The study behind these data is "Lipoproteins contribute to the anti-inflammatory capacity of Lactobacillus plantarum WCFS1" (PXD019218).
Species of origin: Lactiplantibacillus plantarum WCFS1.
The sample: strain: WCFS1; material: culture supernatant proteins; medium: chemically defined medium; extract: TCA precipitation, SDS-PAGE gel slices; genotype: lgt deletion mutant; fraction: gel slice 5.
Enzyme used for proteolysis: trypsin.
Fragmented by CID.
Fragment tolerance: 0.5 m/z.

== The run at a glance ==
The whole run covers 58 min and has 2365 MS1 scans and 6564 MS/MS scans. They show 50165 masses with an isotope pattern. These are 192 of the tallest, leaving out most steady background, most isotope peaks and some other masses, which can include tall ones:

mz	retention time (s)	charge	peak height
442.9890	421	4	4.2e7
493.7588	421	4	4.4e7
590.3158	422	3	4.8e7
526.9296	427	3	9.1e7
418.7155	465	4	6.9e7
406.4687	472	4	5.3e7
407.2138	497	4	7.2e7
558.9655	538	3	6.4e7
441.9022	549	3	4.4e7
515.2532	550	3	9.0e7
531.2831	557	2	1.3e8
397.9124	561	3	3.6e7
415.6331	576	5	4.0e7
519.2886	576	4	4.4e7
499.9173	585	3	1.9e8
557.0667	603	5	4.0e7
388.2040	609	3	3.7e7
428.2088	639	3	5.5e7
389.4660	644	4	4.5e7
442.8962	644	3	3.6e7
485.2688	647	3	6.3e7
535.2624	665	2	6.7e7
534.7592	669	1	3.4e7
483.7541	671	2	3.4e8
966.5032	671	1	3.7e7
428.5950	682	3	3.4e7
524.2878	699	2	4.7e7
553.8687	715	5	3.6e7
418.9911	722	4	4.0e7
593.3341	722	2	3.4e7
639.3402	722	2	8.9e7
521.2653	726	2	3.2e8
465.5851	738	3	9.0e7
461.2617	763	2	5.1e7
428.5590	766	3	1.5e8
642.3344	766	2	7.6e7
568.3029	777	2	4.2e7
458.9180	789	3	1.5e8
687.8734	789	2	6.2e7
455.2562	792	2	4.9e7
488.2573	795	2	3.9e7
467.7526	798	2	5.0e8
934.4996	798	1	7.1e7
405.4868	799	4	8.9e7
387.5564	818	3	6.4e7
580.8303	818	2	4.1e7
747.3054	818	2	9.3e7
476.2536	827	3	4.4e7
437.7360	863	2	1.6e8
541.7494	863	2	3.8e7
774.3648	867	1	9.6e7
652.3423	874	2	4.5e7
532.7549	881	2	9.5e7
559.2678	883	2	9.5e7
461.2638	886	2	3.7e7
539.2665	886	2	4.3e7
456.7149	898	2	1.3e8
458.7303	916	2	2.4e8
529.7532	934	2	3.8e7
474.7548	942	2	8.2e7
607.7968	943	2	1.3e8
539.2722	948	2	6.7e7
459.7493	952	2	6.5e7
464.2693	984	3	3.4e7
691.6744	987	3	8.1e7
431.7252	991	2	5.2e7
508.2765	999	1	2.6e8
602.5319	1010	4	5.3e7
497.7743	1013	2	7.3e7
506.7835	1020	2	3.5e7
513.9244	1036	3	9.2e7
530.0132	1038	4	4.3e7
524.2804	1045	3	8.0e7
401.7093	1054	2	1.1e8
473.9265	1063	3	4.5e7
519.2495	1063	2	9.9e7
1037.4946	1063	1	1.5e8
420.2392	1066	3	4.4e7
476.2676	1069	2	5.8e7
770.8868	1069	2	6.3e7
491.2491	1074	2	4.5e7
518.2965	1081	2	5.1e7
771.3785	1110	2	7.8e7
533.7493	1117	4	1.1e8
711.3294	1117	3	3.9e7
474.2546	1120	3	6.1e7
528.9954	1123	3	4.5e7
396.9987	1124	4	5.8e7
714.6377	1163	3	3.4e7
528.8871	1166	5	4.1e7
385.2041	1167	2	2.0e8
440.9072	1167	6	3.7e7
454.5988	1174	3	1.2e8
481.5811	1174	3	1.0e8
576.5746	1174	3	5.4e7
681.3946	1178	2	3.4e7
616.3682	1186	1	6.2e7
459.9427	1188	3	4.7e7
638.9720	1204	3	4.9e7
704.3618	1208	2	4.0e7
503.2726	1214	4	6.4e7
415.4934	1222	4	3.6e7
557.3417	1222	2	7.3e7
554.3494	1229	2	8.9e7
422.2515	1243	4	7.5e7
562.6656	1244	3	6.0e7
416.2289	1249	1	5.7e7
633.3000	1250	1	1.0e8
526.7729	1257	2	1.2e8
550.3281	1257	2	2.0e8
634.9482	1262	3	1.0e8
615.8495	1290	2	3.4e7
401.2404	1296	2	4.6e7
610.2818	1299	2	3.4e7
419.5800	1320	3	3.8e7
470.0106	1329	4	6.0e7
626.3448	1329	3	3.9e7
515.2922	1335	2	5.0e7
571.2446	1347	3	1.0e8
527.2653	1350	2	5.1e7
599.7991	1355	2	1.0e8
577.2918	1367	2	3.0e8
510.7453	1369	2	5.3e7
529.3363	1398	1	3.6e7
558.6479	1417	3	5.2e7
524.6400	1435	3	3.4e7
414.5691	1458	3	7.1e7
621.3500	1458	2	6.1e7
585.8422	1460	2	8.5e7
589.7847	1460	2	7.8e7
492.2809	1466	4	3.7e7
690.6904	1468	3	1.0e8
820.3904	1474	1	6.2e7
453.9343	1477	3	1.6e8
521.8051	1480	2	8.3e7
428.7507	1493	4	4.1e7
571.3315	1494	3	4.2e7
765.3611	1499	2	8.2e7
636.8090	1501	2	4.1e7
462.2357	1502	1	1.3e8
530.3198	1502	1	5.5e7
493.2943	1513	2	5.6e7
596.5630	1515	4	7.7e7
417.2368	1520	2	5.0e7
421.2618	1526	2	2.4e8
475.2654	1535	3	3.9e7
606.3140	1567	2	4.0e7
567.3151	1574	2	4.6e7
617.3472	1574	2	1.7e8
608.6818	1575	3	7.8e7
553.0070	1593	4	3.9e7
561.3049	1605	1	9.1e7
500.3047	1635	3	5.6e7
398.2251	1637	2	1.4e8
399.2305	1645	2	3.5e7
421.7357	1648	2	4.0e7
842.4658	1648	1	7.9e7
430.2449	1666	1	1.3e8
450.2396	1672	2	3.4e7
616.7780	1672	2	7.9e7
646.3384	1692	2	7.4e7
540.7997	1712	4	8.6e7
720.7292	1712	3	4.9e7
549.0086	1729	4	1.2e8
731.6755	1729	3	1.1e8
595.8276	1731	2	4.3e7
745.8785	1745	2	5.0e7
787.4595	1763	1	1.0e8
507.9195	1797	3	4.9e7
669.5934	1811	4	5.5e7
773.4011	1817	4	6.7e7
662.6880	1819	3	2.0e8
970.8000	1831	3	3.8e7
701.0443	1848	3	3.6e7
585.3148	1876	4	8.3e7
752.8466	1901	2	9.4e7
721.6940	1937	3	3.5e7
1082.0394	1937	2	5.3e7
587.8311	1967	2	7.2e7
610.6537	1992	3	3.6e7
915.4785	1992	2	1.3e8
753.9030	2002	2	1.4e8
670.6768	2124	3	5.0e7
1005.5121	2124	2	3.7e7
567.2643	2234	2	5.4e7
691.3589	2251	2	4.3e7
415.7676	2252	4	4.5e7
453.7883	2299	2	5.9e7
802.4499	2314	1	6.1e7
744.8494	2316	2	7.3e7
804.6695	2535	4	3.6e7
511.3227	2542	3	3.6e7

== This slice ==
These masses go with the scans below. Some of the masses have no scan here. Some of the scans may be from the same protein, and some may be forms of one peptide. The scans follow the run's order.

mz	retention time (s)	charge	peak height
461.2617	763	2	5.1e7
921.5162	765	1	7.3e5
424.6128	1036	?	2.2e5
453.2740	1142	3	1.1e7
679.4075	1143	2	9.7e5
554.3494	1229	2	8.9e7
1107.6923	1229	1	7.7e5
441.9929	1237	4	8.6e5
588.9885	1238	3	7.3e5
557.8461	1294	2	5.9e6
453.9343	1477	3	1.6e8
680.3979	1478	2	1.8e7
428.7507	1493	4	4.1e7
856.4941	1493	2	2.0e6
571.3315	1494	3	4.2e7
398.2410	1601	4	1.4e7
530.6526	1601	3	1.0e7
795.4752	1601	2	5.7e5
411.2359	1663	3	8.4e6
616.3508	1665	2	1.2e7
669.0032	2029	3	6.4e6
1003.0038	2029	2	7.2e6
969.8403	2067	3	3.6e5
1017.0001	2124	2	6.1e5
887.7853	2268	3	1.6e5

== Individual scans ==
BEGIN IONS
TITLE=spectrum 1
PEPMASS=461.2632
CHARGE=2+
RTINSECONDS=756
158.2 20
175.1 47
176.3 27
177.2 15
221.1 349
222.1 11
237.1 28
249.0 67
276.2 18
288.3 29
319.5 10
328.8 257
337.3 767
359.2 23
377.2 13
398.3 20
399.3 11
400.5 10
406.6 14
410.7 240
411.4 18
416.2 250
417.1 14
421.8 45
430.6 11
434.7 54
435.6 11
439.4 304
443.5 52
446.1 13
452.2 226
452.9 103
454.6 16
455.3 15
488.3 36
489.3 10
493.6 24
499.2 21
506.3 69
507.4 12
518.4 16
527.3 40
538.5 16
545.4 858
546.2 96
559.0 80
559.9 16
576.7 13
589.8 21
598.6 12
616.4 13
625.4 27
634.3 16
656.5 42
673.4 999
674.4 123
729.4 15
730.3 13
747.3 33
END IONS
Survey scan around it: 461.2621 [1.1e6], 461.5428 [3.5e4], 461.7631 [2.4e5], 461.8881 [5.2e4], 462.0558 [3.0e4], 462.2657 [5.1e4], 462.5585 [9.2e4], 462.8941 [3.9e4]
Peak labels: y1 175.1; y2 288.3; y3 416.2; y4 545.4; y5 673.4; y5²⁺ 337.3; y6²⁺ 410.7; b2 249.0; b4 506.3; b6 747.3; y4-H2O 527.3; y5-NH3 656.5; b3-H2O 359.2; b4-H2O 488.3; a2 221.1; precursor-H2O²⁺ 452.2; y3 13C 417.1; b4 13C 507.4; y4 13C 546.2; y5 13C 674.4
Peptide call: TFKEQLR
Estimated probability: 0.99

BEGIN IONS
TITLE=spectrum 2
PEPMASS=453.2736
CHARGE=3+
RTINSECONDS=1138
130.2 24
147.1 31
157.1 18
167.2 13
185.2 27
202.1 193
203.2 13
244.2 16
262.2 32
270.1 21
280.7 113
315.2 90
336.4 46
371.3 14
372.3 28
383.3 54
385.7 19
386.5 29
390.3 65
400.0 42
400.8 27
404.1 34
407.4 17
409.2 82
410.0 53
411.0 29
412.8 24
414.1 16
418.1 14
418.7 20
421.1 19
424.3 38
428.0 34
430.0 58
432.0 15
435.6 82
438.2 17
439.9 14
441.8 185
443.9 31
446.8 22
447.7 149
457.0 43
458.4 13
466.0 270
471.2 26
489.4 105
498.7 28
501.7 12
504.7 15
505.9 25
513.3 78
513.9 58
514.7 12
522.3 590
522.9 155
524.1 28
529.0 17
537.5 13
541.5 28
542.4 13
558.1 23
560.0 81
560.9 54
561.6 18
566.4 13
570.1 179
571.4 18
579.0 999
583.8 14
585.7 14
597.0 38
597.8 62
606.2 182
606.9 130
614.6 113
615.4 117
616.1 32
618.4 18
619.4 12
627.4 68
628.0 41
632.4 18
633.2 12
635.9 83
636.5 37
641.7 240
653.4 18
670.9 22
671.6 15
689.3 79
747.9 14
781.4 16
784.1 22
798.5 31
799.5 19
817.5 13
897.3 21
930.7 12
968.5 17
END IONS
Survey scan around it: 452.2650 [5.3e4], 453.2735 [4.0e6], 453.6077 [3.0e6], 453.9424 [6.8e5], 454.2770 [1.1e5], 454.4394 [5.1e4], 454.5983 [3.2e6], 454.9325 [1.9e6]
Peak labels: y1 147.1; y2 262.2; y3 390.3; y4 489.4; y5²⁺ 280.7; y6 689.3; y7²⁺ 409.2; y8²⁺ 466.0; y9²⁺ 522.3; y10²⁺ 579.0; y11²⁺ 635.9; b2 202.1; b3 315.2; b5 541.5; b7 798.5; b8²⁺ 435.6; b11²⁺ 606.2; y10-H2O²⁺ 570.1; precursor-H2O³⁺ 447.7; b5 13C 542.4; b7 13C 799.5
Peptide call: SNLLLKEAVKDK
Estimated probability: 0.99

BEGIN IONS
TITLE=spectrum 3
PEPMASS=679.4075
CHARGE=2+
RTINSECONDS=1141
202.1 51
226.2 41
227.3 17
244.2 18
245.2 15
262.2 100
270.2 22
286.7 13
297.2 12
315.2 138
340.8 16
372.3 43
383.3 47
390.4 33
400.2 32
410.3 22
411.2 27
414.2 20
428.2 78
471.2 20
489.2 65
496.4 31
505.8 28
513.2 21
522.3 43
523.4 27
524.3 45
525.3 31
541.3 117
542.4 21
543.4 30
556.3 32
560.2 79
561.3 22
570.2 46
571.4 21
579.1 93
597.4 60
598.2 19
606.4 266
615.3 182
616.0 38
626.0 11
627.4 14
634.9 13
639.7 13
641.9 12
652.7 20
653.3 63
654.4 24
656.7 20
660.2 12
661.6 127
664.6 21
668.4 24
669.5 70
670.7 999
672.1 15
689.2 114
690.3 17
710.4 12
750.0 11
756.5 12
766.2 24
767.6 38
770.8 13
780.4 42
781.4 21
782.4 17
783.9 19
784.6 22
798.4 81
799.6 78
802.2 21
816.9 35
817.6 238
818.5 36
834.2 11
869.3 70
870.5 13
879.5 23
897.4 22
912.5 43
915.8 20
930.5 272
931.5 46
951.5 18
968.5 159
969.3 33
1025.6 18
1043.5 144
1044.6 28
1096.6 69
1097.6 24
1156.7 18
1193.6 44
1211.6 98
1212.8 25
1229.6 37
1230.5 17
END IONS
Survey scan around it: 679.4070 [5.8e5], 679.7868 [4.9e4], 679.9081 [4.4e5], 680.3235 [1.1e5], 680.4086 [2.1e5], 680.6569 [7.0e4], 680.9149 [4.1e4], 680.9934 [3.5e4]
The same neutral mass as scan 2, at another charge and at about the same time. Recurring here: that scan's b3, b5, b7, b11²⁺, y2, y4, y6 and y10²⁺.
Peak labels: y2 262.2; y4 489.2; y5 560.2; y6 689.2; y7 817.6; y8 930.5; y9 1043.5; y10²⁺ 579.1; b2 202.1; b3 315.2; b4 428.2; b5 541.3; b6 669.5; b7 798.4; b8 869.3; b9 968.5; b10 1096.6; b11 1211.6; b11²⁺ 606.4; y8-H2O 912.5; b4-NH3 411.2; b5-NH3 524.3; b7-H2O 780.4; b11-H2O 1193.6; precursor-H2O²⁺ 670.7; b5 13C 542.4; y5 13C 561.3; y6 13C 690.3; y7 13C 818.5; b8 13C 870.5; y8 13C 931.5; b9 13C 969.3; y9 13C 1044.6; b10 13C 1097.6
Peptide call: SNLLLKEAVKDK
Estimated probability: 0.99

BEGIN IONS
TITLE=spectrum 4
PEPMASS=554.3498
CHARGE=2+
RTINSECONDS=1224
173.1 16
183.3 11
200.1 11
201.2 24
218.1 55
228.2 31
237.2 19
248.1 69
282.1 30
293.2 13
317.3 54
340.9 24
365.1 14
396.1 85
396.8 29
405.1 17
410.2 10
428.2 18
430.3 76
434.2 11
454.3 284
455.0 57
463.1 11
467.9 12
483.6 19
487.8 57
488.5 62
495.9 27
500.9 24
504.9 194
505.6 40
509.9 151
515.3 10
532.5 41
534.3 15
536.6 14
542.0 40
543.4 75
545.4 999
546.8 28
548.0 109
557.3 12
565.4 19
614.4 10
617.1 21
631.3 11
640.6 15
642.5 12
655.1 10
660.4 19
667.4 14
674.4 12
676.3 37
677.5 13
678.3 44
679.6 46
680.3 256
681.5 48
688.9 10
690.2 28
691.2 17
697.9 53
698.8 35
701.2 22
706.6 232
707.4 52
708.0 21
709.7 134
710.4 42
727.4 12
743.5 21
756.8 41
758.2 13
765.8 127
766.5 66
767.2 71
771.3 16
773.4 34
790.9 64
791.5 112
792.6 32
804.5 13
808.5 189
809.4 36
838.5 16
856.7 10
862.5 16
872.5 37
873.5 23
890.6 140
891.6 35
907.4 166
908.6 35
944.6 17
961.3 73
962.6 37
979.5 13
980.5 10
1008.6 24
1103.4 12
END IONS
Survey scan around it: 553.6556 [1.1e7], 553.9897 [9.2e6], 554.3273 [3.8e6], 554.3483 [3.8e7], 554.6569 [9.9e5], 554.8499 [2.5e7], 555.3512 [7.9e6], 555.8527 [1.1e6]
Peak labels: y2 218.1; y3 317.3; y4 430.3; y5 543.4; y6 680.3; y7 808.5; y8 907.4; y8²⁺ 454.3; y9 1008.6; y9²⁺ 504.9; b6 678.3; b7 791.5; b8 890.6; b3-H2O 282.1; b7-H2O 773.4; b8-H2O 872.5; precursor-H2O²⁺ 545.4; b7 13C 792.6; y7 13C 809.4; b8 13C 891.6; y8 13C 908.6
Peptide call: VTVQHILVAK
Estimated probability: 0.99

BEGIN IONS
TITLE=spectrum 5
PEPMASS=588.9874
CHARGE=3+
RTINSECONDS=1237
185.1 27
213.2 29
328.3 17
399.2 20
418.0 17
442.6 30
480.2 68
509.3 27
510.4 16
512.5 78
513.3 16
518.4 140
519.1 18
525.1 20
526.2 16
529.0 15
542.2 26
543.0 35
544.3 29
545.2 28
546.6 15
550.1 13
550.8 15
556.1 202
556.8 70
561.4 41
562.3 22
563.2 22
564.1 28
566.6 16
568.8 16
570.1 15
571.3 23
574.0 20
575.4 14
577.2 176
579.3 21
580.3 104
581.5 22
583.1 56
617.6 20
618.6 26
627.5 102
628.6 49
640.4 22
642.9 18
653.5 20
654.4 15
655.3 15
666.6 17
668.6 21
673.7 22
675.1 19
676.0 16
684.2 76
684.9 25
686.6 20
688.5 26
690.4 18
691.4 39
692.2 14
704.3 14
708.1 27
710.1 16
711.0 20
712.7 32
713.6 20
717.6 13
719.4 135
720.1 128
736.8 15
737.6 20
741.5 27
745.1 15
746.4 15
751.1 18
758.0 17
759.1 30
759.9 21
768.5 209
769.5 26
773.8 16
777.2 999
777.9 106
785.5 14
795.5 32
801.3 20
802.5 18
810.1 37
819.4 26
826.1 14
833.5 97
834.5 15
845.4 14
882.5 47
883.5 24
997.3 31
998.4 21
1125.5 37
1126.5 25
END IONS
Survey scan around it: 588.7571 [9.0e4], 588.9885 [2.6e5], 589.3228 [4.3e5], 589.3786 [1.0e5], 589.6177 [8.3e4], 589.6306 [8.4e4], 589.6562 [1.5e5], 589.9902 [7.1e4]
Peak labels: y4 509.3; y5 580.3; y7 795.5; y8 882.5; y10 1125.5; y11²⁺ 627.5; y13²⁺ 719.4; y14²⁺ 777.2; y14³⁺ 518.4; y15²⁺ 833.5; y15³⁺ 556.1; b2 213.2; b4 399.2; b6 640.4; b7 768.5; b15²⁺ 810.1; y6-NH3 691.4; y5 13C 581.5; b7 13C 769.5; y10 13C 1126.5
Peptide call: VLDALKKDSSQANFTK
Estimated probability: 0.99

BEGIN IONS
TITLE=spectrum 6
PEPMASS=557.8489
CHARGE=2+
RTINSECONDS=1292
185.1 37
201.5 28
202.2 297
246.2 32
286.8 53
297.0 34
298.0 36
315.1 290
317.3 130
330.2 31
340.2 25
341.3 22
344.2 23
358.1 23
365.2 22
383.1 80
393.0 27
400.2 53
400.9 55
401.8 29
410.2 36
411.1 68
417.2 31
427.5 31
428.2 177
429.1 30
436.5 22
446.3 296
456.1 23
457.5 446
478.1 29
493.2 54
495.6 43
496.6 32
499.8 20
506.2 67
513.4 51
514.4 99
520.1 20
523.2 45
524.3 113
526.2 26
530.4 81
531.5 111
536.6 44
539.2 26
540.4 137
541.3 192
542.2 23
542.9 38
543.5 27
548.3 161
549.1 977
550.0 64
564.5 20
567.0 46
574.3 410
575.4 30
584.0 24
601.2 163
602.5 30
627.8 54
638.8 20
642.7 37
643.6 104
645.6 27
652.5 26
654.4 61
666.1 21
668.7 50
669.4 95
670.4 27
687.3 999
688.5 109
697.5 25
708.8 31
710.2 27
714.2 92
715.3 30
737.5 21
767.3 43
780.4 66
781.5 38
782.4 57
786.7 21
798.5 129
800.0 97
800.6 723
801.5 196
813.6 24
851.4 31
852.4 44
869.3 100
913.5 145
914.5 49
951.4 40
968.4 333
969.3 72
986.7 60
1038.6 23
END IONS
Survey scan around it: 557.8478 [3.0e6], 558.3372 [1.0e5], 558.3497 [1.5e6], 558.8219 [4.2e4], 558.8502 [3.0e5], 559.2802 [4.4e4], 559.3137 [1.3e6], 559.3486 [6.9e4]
Against scan 2, the neutral mass is about 243.12 Da lighter. Shared peaks include that scan's b2, b3, b5 and b7. Moved by the same mass, divided by the ion's charge: that scan's y4 to 246.2 (y2 here), y6 to 446.3 (y4 here), y10²⁺ to 457.5 (y8²⁺ here), y11²⁺ to 514.4 (y9²⁺ here).
Peak labels: y2 246.2; y3 317.3; y4 446.3; y5 574.3; y6 687.3; y7 800.6; y8 913.5; y8²⁺ 457.5; y9²⁺ 514.4; b2 202.2; b3 315.1; b4 428.2; b5 541.3; b6 669.4; b7 798.5; b8 869.3; b9 968.4; b2-NH3 185.1; b3-NH3 298.0; b4-H2O 410.2; b4-NH3 411.1; b5-H2O 523.2; b5-NH3 524.3; b7-H2O 780.4; b8-H2O 851.4; b8-NH3 852.4; a4 400.2; precursor-H2O²⁺ 549.1; b5 13C 542.2; y5 13C 575.4; y6 13C 688.5; y7 13C 801.5; y8 13C 914.5; b9 13C 969.3
Peptide call: SNLLLKEAVK
Estimated probability: 0.99

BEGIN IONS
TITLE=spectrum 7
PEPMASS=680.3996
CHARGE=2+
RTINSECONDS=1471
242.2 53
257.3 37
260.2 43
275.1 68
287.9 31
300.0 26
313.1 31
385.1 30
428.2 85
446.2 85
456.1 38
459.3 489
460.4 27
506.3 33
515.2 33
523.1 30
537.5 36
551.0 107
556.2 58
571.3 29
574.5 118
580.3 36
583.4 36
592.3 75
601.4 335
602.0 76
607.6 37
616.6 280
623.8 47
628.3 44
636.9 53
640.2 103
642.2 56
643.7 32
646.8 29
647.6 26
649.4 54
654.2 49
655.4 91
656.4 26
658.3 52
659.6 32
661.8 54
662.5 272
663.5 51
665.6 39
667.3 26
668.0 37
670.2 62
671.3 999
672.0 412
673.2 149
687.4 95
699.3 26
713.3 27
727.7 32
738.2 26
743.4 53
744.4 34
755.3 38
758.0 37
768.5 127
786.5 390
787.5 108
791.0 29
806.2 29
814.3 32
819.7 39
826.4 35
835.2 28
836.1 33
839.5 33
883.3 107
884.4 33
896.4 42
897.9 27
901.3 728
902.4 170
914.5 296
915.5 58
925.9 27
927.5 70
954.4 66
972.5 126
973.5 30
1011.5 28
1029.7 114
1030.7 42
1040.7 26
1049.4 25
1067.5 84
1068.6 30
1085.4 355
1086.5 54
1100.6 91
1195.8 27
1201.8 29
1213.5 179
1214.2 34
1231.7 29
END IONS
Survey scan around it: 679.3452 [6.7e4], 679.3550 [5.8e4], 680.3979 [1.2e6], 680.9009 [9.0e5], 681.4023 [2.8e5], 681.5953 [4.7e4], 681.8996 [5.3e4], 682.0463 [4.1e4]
Peak labels: y2 275.1; y4 459.3; y6 687.4; y7 786.5; y8 914.5; y9 1029.7; y10 1100.6; y10²⁺ 551.0; y11²⁺ 601.4; b5 446.2; b9 901.3; b10 972.5; b11 1085.4; b12 1213.5; y9-H2O 1011.5; b4-H2O 313.1; b5-H2O 428.2; b7-H2O 655.4; b9-H2O 883.3; b10-H2O 954.4; b11-H2O 1067.5; y5 or b6 574.5; b8-H2O or y7-H2O 768.5; precursor-H2O²⁺ 671.3; y4 13C 460.4; y7 13C 787.5; b9 13C 902.4; y8 13C 915.5; b10 13C 973.5; y9 13C 1030.7; b11 13C 1086.5
Peptide call: SATADKVLDALKK
Estimated probability: 0.99

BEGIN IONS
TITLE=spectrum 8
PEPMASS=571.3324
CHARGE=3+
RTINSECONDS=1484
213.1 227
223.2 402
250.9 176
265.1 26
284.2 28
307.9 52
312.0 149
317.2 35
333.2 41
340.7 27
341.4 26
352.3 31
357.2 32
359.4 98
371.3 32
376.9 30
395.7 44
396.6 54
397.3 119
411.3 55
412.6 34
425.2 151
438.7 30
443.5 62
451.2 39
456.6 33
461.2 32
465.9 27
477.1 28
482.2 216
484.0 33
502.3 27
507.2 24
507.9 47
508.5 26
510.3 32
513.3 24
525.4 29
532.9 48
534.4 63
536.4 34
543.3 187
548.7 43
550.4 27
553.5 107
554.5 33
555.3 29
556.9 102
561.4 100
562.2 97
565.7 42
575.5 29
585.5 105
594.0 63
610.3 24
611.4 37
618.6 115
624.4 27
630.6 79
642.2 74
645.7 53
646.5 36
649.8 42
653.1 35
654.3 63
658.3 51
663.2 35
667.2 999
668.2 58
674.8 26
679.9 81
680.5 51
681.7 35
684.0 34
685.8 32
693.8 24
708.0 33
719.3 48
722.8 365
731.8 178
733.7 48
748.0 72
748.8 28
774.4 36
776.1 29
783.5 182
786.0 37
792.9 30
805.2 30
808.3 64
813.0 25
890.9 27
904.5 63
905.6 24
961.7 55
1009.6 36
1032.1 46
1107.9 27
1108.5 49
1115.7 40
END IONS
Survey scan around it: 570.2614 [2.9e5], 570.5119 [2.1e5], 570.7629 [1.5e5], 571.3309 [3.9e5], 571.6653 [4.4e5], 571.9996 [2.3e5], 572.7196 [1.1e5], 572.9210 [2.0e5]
Relative to scan 4, the neutral mass is about 604.29 Da heavier. The peaks in common include that scan's y3, y5 and y7.
Peak labels: y3 317.2; y5 543.3; y7 808.3; y11²⁺ 618.6; y12²⁺ 667.2; y13²⁺ 731.8; b2 250.9; b4 477.1; b7 805.2; b10²⁺ 585.5; b14²⁺ 783.5; a2 223.2; y13-H2O²⁺ or y13-NH3²⁺ 722.8
Peptide call: SYEPKVTVQHILVAK
Estimated probability: 0.99

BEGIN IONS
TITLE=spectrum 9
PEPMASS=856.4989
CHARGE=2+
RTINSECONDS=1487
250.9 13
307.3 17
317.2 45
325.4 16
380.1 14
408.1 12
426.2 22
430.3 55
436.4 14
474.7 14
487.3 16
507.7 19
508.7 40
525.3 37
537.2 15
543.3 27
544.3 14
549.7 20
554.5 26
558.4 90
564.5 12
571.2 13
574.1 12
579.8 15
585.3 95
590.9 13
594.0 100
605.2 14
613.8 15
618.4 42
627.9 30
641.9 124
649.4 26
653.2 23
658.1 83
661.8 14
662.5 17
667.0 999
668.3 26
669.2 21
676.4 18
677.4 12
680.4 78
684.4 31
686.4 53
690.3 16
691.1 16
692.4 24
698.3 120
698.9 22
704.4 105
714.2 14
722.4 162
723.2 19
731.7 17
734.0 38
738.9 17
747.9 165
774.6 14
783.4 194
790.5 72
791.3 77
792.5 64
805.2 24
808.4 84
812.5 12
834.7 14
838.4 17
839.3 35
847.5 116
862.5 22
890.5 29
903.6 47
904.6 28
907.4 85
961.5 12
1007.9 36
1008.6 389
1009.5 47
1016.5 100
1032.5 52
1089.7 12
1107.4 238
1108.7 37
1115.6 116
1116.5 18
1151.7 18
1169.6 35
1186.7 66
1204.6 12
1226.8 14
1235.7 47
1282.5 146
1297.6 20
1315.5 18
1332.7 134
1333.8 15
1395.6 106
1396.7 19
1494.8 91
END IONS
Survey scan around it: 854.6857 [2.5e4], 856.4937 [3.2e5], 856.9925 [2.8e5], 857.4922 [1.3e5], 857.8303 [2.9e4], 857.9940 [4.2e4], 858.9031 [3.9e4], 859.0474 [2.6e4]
The same neutral mass as scan 8, at another charge and at about the same time. The peaks in common include scan 8's b7, b10²⁺, b14²⁺, y3, y5, y7, y11²⁺ and y12²⁺.
Peak labels: y3 317.2; y4 430.3; y5 543.3; y6 680.4; y7 808.4; y8 907.4; y9 1008.6; y10 1107.4; y10²⁺ 554.5; y11 1235.7; y11²⁺ 618.4; y12 1332.7; y12²⁺ 667.0; b6 704.4; b7 805.2; b9 1032.5; b10 1169.6; b10²⁺ 585.3; b11 1282.5; b11²⁺ 641.9; b12 1395.6; b12²⁺ 698.3; b13 1494.8; b13²⁺ 747.9; b14²⁺ 783.4; y5-H2O 525.3; y7-H2O 790.5; y7-NH3 791.3; y8-NH3 890.5; y13-H2O²⁺ 722.4; b6-H2O 686.4; precursor-H2O²⁺ 847.5; y9 13C 1009.5; y12 13C 1333.8; b12 13C 1396.7
Peptide call: SYEPKVTVQHILVAK
Estimated probability: 0.99

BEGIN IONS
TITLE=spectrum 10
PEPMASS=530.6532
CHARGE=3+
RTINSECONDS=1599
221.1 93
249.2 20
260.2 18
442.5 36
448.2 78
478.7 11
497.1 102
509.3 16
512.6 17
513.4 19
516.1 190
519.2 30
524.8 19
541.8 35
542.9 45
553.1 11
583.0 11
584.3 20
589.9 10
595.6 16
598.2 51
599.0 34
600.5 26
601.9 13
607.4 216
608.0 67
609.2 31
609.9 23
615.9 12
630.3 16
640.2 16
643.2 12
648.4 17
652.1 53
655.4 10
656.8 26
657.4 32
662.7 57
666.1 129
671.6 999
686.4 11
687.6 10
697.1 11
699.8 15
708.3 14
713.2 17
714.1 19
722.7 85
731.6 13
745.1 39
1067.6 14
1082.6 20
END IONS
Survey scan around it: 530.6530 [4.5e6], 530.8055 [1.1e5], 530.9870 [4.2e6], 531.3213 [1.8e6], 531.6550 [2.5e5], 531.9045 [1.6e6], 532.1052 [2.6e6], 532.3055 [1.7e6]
Compared with scan 1, this peptide measures about 668.43 Da heavier. Recurring here: that scan's b2. Moved by the same mass, divided by the ion's charge: scan 1's y5²⁺ to 671.6 (y11²⁺ here), y6²⁺ to 745.1 (y12²⁺ here).
Peak labels: y9²⁺ 542.9; y10²⁺ 607.4; y11²⁺ 671.6; y11³⁺ 448.2; y12²⁺ 745.1; y12³⁺ 497.1; b2 249.2; b11²⁺ 666.1; b12²⁺ 722.7; b11-H2O²⁺ 656.8; a2 221.1
Peptide call: TFKEQLRSNLLLK
Estimated probability: 0.99

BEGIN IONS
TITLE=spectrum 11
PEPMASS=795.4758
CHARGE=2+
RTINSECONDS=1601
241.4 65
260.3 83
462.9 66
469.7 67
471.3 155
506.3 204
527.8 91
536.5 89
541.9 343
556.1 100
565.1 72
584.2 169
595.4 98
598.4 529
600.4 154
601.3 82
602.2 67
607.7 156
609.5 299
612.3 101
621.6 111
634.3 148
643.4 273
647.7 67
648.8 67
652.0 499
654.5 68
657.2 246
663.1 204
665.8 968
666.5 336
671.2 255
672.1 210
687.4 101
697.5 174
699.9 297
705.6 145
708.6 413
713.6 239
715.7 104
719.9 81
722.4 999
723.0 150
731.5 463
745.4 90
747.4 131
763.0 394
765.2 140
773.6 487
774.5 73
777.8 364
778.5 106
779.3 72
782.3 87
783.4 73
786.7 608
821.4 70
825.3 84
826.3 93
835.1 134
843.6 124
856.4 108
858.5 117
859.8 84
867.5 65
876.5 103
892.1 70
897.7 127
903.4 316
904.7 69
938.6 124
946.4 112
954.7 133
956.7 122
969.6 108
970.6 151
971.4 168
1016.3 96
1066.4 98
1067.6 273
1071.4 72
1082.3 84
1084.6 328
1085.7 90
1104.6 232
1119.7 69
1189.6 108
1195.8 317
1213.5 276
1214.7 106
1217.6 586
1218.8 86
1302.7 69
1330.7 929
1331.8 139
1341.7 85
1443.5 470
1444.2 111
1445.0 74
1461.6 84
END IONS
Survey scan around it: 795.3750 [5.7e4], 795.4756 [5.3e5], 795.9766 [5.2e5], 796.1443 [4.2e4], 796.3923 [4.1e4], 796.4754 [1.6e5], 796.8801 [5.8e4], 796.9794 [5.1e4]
Against scan 1, the neutral mass is about 668.43 Da heavier. Recurring here: that scan's b4 and b6. Moved by the same mass: scan 1's y1 to 843.6 (y7 here), y3 to 1084.6 (y9 here), y4 to 1213.5 (y10 here), y5 to 1341.7 (y11 here).
Peak labels: y2 260.3; y5 600.4; y6 687.4; y7 843.6; y9 1084.6; y10 1213.5; y11 1341.7; b4 506.3; b5 634.3; b6 747.4; b7 903.4; b9 1104.6; b10 1217.6; b11 1330.7; b11²⁺ 665.8; b12²⁺ 722.4; y8-H2O 938.6; y8-H2O²⁺ 469.7; y9-NH3 1067.6; a10 1189.6; a11 1302.7; precursor-H2O²⁺ 786.7; y9 13C 1085.7; y10 13C 1214.7; b10 13C 1218.8; b11 13C 1331.8
Peptide call: TFKEQLRSNLLLK
Estimated probability: 0.99

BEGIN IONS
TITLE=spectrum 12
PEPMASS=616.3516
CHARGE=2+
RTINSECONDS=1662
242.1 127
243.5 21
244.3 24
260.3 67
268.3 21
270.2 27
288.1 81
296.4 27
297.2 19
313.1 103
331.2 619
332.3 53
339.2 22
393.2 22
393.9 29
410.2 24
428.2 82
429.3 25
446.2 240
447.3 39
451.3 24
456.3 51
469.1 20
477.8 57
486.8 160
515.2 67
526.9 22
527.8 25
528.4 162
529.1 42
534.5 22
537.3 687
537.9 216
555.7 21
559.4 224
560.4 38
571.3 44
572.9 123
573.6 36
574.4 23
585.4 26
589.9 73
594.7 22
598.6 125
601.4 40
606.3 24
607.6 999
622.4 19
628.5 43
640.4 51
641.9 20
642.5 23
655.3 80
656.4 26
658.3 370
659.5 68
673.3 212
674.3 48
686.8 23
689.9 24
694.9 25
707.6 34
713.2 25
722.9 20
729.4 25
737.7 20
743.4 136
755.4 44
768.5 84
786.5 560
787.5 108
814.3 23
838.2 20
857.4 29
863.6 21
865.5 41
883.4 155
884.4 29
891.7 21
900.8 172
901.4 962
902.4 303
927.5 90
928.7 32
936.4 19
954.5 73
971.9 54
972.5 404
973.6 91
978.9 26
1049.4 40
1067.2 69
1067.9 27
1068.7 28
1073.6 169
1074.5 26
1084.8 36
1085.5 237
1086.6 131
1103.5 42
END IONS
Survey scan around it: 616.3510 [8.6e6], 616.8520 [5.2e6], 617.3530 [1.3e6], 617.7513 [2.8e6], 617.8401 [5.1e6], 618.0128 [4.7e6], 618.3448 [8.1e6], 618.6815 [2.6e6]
Compared with scan 7, the neutral mass is about 128.10 Da lighter. The peaks in common include that scan's b11. Shifted by that mass, divided by the ion's charge: scan 7's y4 to 331.2 (y3 here), y6 to 559.4 (y5 here), y7 to 658.3 (y6 here), y8 to 786.5 (y7 here), y11²⁺ to 537.3 (y10²⁺ here).
Peak labels: y2 260.3; y3 331.2; y5 559.4; y6 658.3; y7 786.5; y10 1073.6; y10²⁺ 537.3; y11²⁺ 572.9; b7 673.3; b11 1085.5; y6-H2O 640.4; y10-H2O²⁺ 528.4; b4-H2O 313.1; b7-H2O 655.3; b9-H2O 883.4; b3-H2O or y2-H2O 242.1; y4-H2O or b5-H2O 428.2; b5 or y4 446.2; y9²⁺ or b10²⁺ 486.8; y7-H2O or b8-H2O 768.5; y8 or b9 901.4; y9 or b10 972.5; precursor-H2O²⁺ 607.6; y5 13C 560.4; y6 13C 659.5; b7 13C 674.3; y7 13C 787.5; y10 13C 1074.5; b11 13C 1086.6
Peptide call: SATADKVLDALK
Estimated probability: 0.99

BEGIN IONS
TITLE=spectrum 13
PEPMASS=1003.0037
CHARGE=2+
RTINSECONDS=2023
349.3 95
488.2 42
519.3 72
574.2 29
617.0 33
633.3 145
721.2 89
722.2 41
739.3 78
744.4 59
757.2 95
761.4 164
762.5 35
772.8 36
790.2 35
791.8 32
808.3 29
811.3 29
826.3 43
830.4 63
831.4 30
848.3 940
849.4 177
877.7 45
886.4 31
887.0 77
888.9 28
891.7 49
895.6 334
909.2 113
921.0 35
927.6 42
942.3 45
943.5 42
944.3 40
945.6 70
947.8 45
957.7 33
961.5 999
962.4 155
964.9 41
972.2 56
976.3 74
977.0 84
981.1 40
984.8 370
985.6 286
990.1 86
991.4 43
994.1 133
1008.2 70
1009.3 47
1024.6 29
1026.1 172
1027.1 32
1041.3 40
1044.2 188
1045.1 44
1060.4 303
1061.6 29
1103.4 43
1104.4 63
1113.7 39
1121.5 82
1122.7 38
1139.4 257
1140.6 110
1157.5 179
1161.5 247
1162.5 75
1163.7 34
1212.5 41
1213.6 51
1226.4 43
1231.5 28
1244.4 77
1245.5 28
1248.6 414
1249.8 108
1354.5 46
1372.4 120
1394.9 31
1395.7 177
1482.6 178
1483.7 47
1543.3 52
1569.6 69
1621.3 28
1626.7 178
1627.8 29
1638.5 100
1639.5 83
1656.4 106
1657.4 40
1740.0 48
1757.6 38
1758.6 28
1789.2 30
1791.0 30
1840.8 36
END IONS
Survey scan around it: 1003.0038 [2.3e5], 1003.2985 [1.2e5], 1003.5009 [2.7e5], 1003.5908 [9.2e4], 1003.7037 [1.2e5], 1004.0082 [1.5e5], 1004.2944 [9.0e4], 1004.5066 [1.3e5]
Peak labels: y3 349.3; y5 519.3; y6 633.3; y7 761.4; y8 848.3; y9 961.5; y10 1060.4; y11 1161.5; y12 1248.6; y13 1395.7; y14 1482.6; y15 1569.6; y16 1626.7; y17²⁺ 895.6; b7 757.2; b10 1044.2; b11 1157.5; b12 1244.4; b13 1372.4; b17 1757.6; y8-H2O 830.4; y12-NH3 1231.5; b7-H2O 739.3; b8-H2O 826.3; b11-H2O 1139.4; b12-H2O 1226.4; b13-H2O 1354.5; b16-H2O 1638.5; b18-H2O 1840.8; precursor-H2O²⁺ 994.1; y7 13C 762.5; y8 13C 849.4; y9 13C 962.4; b10 13C 1045.1; y10 13C 1061.6; b11-H2O 13C 1140.6; y11 13C 1162.5; b12 13C 1245.5; y14 13C 1483.7; y16 13C 1627.8; b16-H2O 13C 1639.5; b17 13C 1758.6
Peptide call: SQYGSSFSTVLSQNGLTTK
Estimated probability: 0.99

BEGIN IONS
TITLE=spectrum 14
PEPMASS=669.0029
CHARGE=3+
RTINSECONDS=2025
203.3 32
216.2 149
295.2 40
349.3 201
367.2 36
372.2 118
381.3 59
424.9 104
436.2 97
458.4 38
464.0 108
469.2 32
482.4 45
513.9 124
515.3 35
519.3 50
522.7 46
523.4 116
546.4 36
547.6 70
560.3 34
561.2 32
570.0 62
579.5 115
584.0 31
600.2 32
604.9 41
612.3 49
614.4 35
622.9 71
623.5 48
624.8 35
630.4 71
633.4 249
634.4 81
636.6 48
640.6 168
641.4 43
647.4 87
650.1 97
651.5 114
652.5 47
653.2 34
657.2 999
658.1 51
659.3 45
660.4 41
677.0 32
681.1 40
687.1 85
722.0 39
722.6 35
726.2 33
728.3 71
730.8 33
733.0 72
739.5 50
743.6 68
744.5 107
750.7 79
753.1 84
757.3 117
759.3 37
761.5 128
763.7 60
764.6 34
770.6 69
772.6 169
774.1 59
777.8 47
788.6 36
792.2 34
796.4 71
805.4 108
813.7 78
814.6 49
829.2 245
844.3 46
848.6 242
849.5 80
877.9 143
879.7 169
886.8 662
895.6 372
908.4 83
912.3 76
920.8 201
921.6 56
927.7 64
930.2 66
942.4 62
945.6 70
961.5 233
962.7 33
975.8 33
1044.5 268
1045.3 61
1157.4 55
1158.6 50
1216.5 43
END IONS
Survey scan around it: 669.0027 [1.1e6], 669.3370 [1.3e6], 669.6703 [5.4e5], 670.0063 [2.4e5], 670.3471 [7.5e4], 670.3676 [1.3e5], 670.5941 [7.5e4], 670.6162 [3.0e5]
The same neutral mass as scan 13, at another charge and at about the same time. Shared peaks include scan 13's b10, y3, y5, y6, y7, y8, y9 and y17²⁺.
Peak labels: y3 349.3; y5 519.3; y6 633.4; y7 761.5; y8 848.6; y8²⁺ 424.9; y9 961.5; y17²⁺ 895.6; b2 216.2; b4 436.2; b7 757.3; b9 945.6; b10 1044.5; b11²⁺ 579.5; b12²⁺ 622.9; b13²⁺ 687.1; b15²⁺ 772.6; b16²⁺ 829.2; b17²⁺ 879.7; y17-H2O²⁺ 886.8; b10-H2O²⁺ 513.9; y6 13C 634.4; y8 13C 849.5; y9 13C 962.7
Peptide call: SQYGSSFSTVLSQNGLTTK
Estimated probability: 0.99

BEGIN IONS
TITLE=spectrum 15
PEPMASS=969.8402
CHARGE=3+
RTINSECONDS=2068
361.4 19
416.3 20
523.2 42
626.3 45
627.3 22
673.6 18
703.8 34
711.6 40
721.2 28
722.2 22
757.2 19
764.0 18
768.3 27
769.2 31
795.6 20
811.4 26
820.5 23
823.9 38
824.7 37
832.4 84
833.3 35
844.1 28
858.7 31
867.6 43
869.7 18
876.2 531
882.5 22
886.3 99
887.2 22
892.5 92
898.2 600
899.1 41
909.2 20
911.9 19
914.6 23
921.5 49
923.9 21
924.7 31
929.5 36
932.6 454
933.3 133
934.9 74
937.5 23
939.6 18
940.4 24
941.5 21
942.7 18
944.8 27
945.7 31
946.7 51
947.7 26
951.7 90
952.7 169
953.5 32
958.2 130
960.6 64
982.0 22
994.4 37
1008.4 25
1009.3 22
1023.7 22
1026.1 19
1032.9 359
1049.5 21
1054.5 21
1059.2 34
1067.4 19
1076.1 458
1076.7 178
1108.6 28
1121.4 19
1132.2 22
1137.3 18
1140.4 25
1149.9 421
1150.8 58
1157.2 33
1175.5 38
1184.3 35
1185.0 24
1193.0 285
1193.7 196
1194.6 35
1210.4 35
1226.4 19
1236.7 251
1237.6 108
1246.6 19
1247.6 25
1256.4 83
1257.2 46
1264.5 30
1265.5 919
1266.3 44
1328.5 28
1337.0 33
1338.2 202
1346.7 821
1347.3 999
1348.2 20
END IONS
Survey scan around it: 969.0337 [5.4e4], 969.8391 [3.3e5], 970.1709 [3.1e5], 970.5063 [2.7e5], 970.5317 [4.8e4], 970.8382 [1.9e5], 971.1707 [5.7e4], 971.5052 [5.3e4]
Peak labels: y3 416.3; y6 820.5; y7 921.5; y8 1049.5; y14²⁺ 832.4; y15²⁺ 876.2; y16²⁺ 932.6; y17²⁺ 982.0; y18²⁺ 1032.9; y19²⁺ 1076.1; y20²⁺ 1149.9; y21²⁺ 1193.0; y22²⁺ 1236.7; y23²⁺ 1265.5; y24²⁺ 1346.7; y24³⁺ 898.2; b5 523.2; y23-H2O²⁺ 1256.4; y24-H2O³⁺ or y24-NH3³⁺ 892.5; y24-NH3²⁺ or y24-H2O²⁺ 1338.2
Peptide call: SQYGSSFSTVLSQNGLTTKTFKEQLR
Estimated probability: 0.99

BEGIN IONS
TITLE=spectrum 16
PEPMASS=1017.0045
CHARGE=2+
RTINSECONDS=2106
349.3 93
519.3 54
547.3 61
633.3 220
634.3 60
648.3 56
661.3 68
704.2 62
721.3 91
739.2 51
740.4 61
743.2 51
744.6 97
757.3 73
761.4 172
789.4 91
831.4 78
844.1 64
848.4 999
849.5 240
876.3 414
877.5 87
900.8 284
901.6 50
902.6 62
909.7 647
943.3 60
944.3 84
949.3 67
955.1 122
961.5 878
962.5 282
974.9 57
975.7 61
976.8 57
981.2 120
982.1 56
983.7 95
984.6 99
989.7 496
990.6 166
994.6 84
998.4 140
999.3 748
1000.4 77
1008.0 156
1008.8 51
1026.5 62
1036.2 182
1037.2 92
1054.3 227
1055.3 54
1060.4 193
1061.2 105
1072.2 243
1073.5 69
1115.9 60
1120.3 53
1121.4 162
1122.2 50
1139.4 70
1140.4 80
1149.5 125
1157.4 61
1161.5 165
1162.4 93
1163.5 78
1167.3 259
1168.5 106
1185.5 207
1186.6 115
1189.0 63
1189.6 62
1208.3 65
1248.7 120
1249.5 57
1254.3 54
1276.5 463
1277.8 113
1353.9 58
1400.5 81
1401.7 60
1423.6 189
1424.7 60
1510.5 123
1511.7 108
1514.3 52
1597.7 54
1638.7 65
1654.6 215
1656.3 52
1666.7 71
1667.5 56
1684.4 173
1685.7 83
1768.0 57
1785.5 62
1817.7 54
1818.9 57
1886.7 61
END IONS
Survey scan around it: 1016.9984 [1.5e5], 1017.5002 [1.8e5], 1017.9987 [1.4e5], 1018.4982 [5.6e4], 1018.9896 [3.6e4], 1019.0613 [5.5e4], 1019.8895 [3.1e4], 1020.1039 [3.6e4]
Against scan 13, the neutral mass is about 28.00 Da heavier. Recurring here: scan 13's y3, y5, y6, y7, y8, y9, y10 and y11. Moved by the same mass: scan 13's b10 to 1072.2, b11 to 1185.5, b13 to 1400.5, b17 to 1785.5, y12 to 1276.5.
Peak labels: y3 349.3; y5 519.3; y6 633.3; y7 761.4; y8 848.4; y9 961.5; y10 1060.4; y11 1161.5; y12 1276.5; y13 1423.6; y14 1510.5; y15 1597.7; y16 1654.6; y17 1817.7; y17²⁺ 909.7; b7 757.3; b10 1072.2; b11 1185.5; b13 1400.5; b16 1684.4; b17 1785.5; b18 1886.7; y7-H2O 743.2; y8-NH3 831.4; y9-H2O 943.3; y9-NH3 944.3; b7-H2O 739.2; b9-H2O 955.1; b10-H2O 1054.3; b11-H2O 1167.3; b12-H2O 1254.3; b16-H2O 1666.7; a8 844.1; a11 1157.4; precursor-H2O²⁺ 1008.0; y6 13C 634.3; y8 13C 849.5; y9 13C 962.5; y11 13C 1162.4; b11 13C 1186.6; b13 13C 1401.7; y13 13C 1424.7; y17 13C 1818.9
Peptide call: SQYGSSFS[Formyl]TVLSQNGLTTK
Estimated probability: 0.65
Next best: SQYGSSFST[Formyl]VLSQNGLTTK (confidence 0.25)
The doubt is over which residue is modified.

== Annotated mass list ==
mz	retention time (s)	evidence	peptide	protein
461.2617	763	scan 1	TFKEQLR	prsA1
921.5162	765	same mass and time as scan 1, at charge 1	TFKEQLR	prsA1
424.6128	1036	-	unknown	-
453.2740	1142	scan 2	SNLLLKEAVKDK	prsA1
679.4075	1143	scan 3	SNLLLKEAVKDK	prsA1
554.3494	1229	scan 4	VTVQHILVAK	prsA1
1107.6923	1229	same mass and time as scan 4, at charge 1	VTVQHILVAK	prsA1
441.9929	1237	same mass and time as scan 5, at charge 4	VLDALKKDSSQANFTK	prsA1
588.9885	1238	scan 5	VLDALKKDSSQANFTK	prsA1
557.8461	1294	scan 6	SNLLLKEAVK	prsA1
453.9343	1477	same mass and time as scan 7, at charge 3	SATADKVLDALKK	prsA1
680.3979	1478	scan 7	SATADKVLDALKK	prsA1
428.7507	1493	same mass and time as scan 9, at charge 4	SYEPKVTVQHILVAK	prsA1
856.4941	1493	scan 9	SYEPKVTVQHILVAK	prsA1
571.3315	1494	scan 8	SYEPKVTVQHILVAK	prsA1
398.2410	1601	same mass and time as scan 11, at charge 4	TFKEQLRSNLLLK	prsA1
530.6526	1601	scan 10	TFKEQLRSNLLLK	prsA1
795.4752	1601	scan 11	TFKEQLRSNLLLK	prsA1
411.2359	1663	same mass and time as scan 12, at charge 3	SATADKVLDALK	prsA1
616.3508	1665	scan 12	SATADKVLDALK	prsA1
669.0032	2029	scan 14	SQYGSSFSTVLSQNGLTTK	prsA1
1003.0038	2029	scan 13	SQYGSSFSTVLSQNGLTTK	prsA1
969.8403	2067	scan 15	SQYGSSFSTVLSQNGLTTKTFKEQLR	prsA1
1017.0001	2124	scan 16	SQYGSSFS[Formyl]TVLSQNGLTTK (site uncertain)	prsA1
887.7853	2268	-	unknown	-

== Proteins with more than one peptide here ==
- Scans 1, 2, 3, 4, 5, 6, 7, 8, 9, 10, 11, 12, 13, 14, 15 and 16: 11 peptides of Foldase protein PrsA 1 (prsA1, Q88X05). These scans cover residues 83-120 and 134-170 of its 298 residues.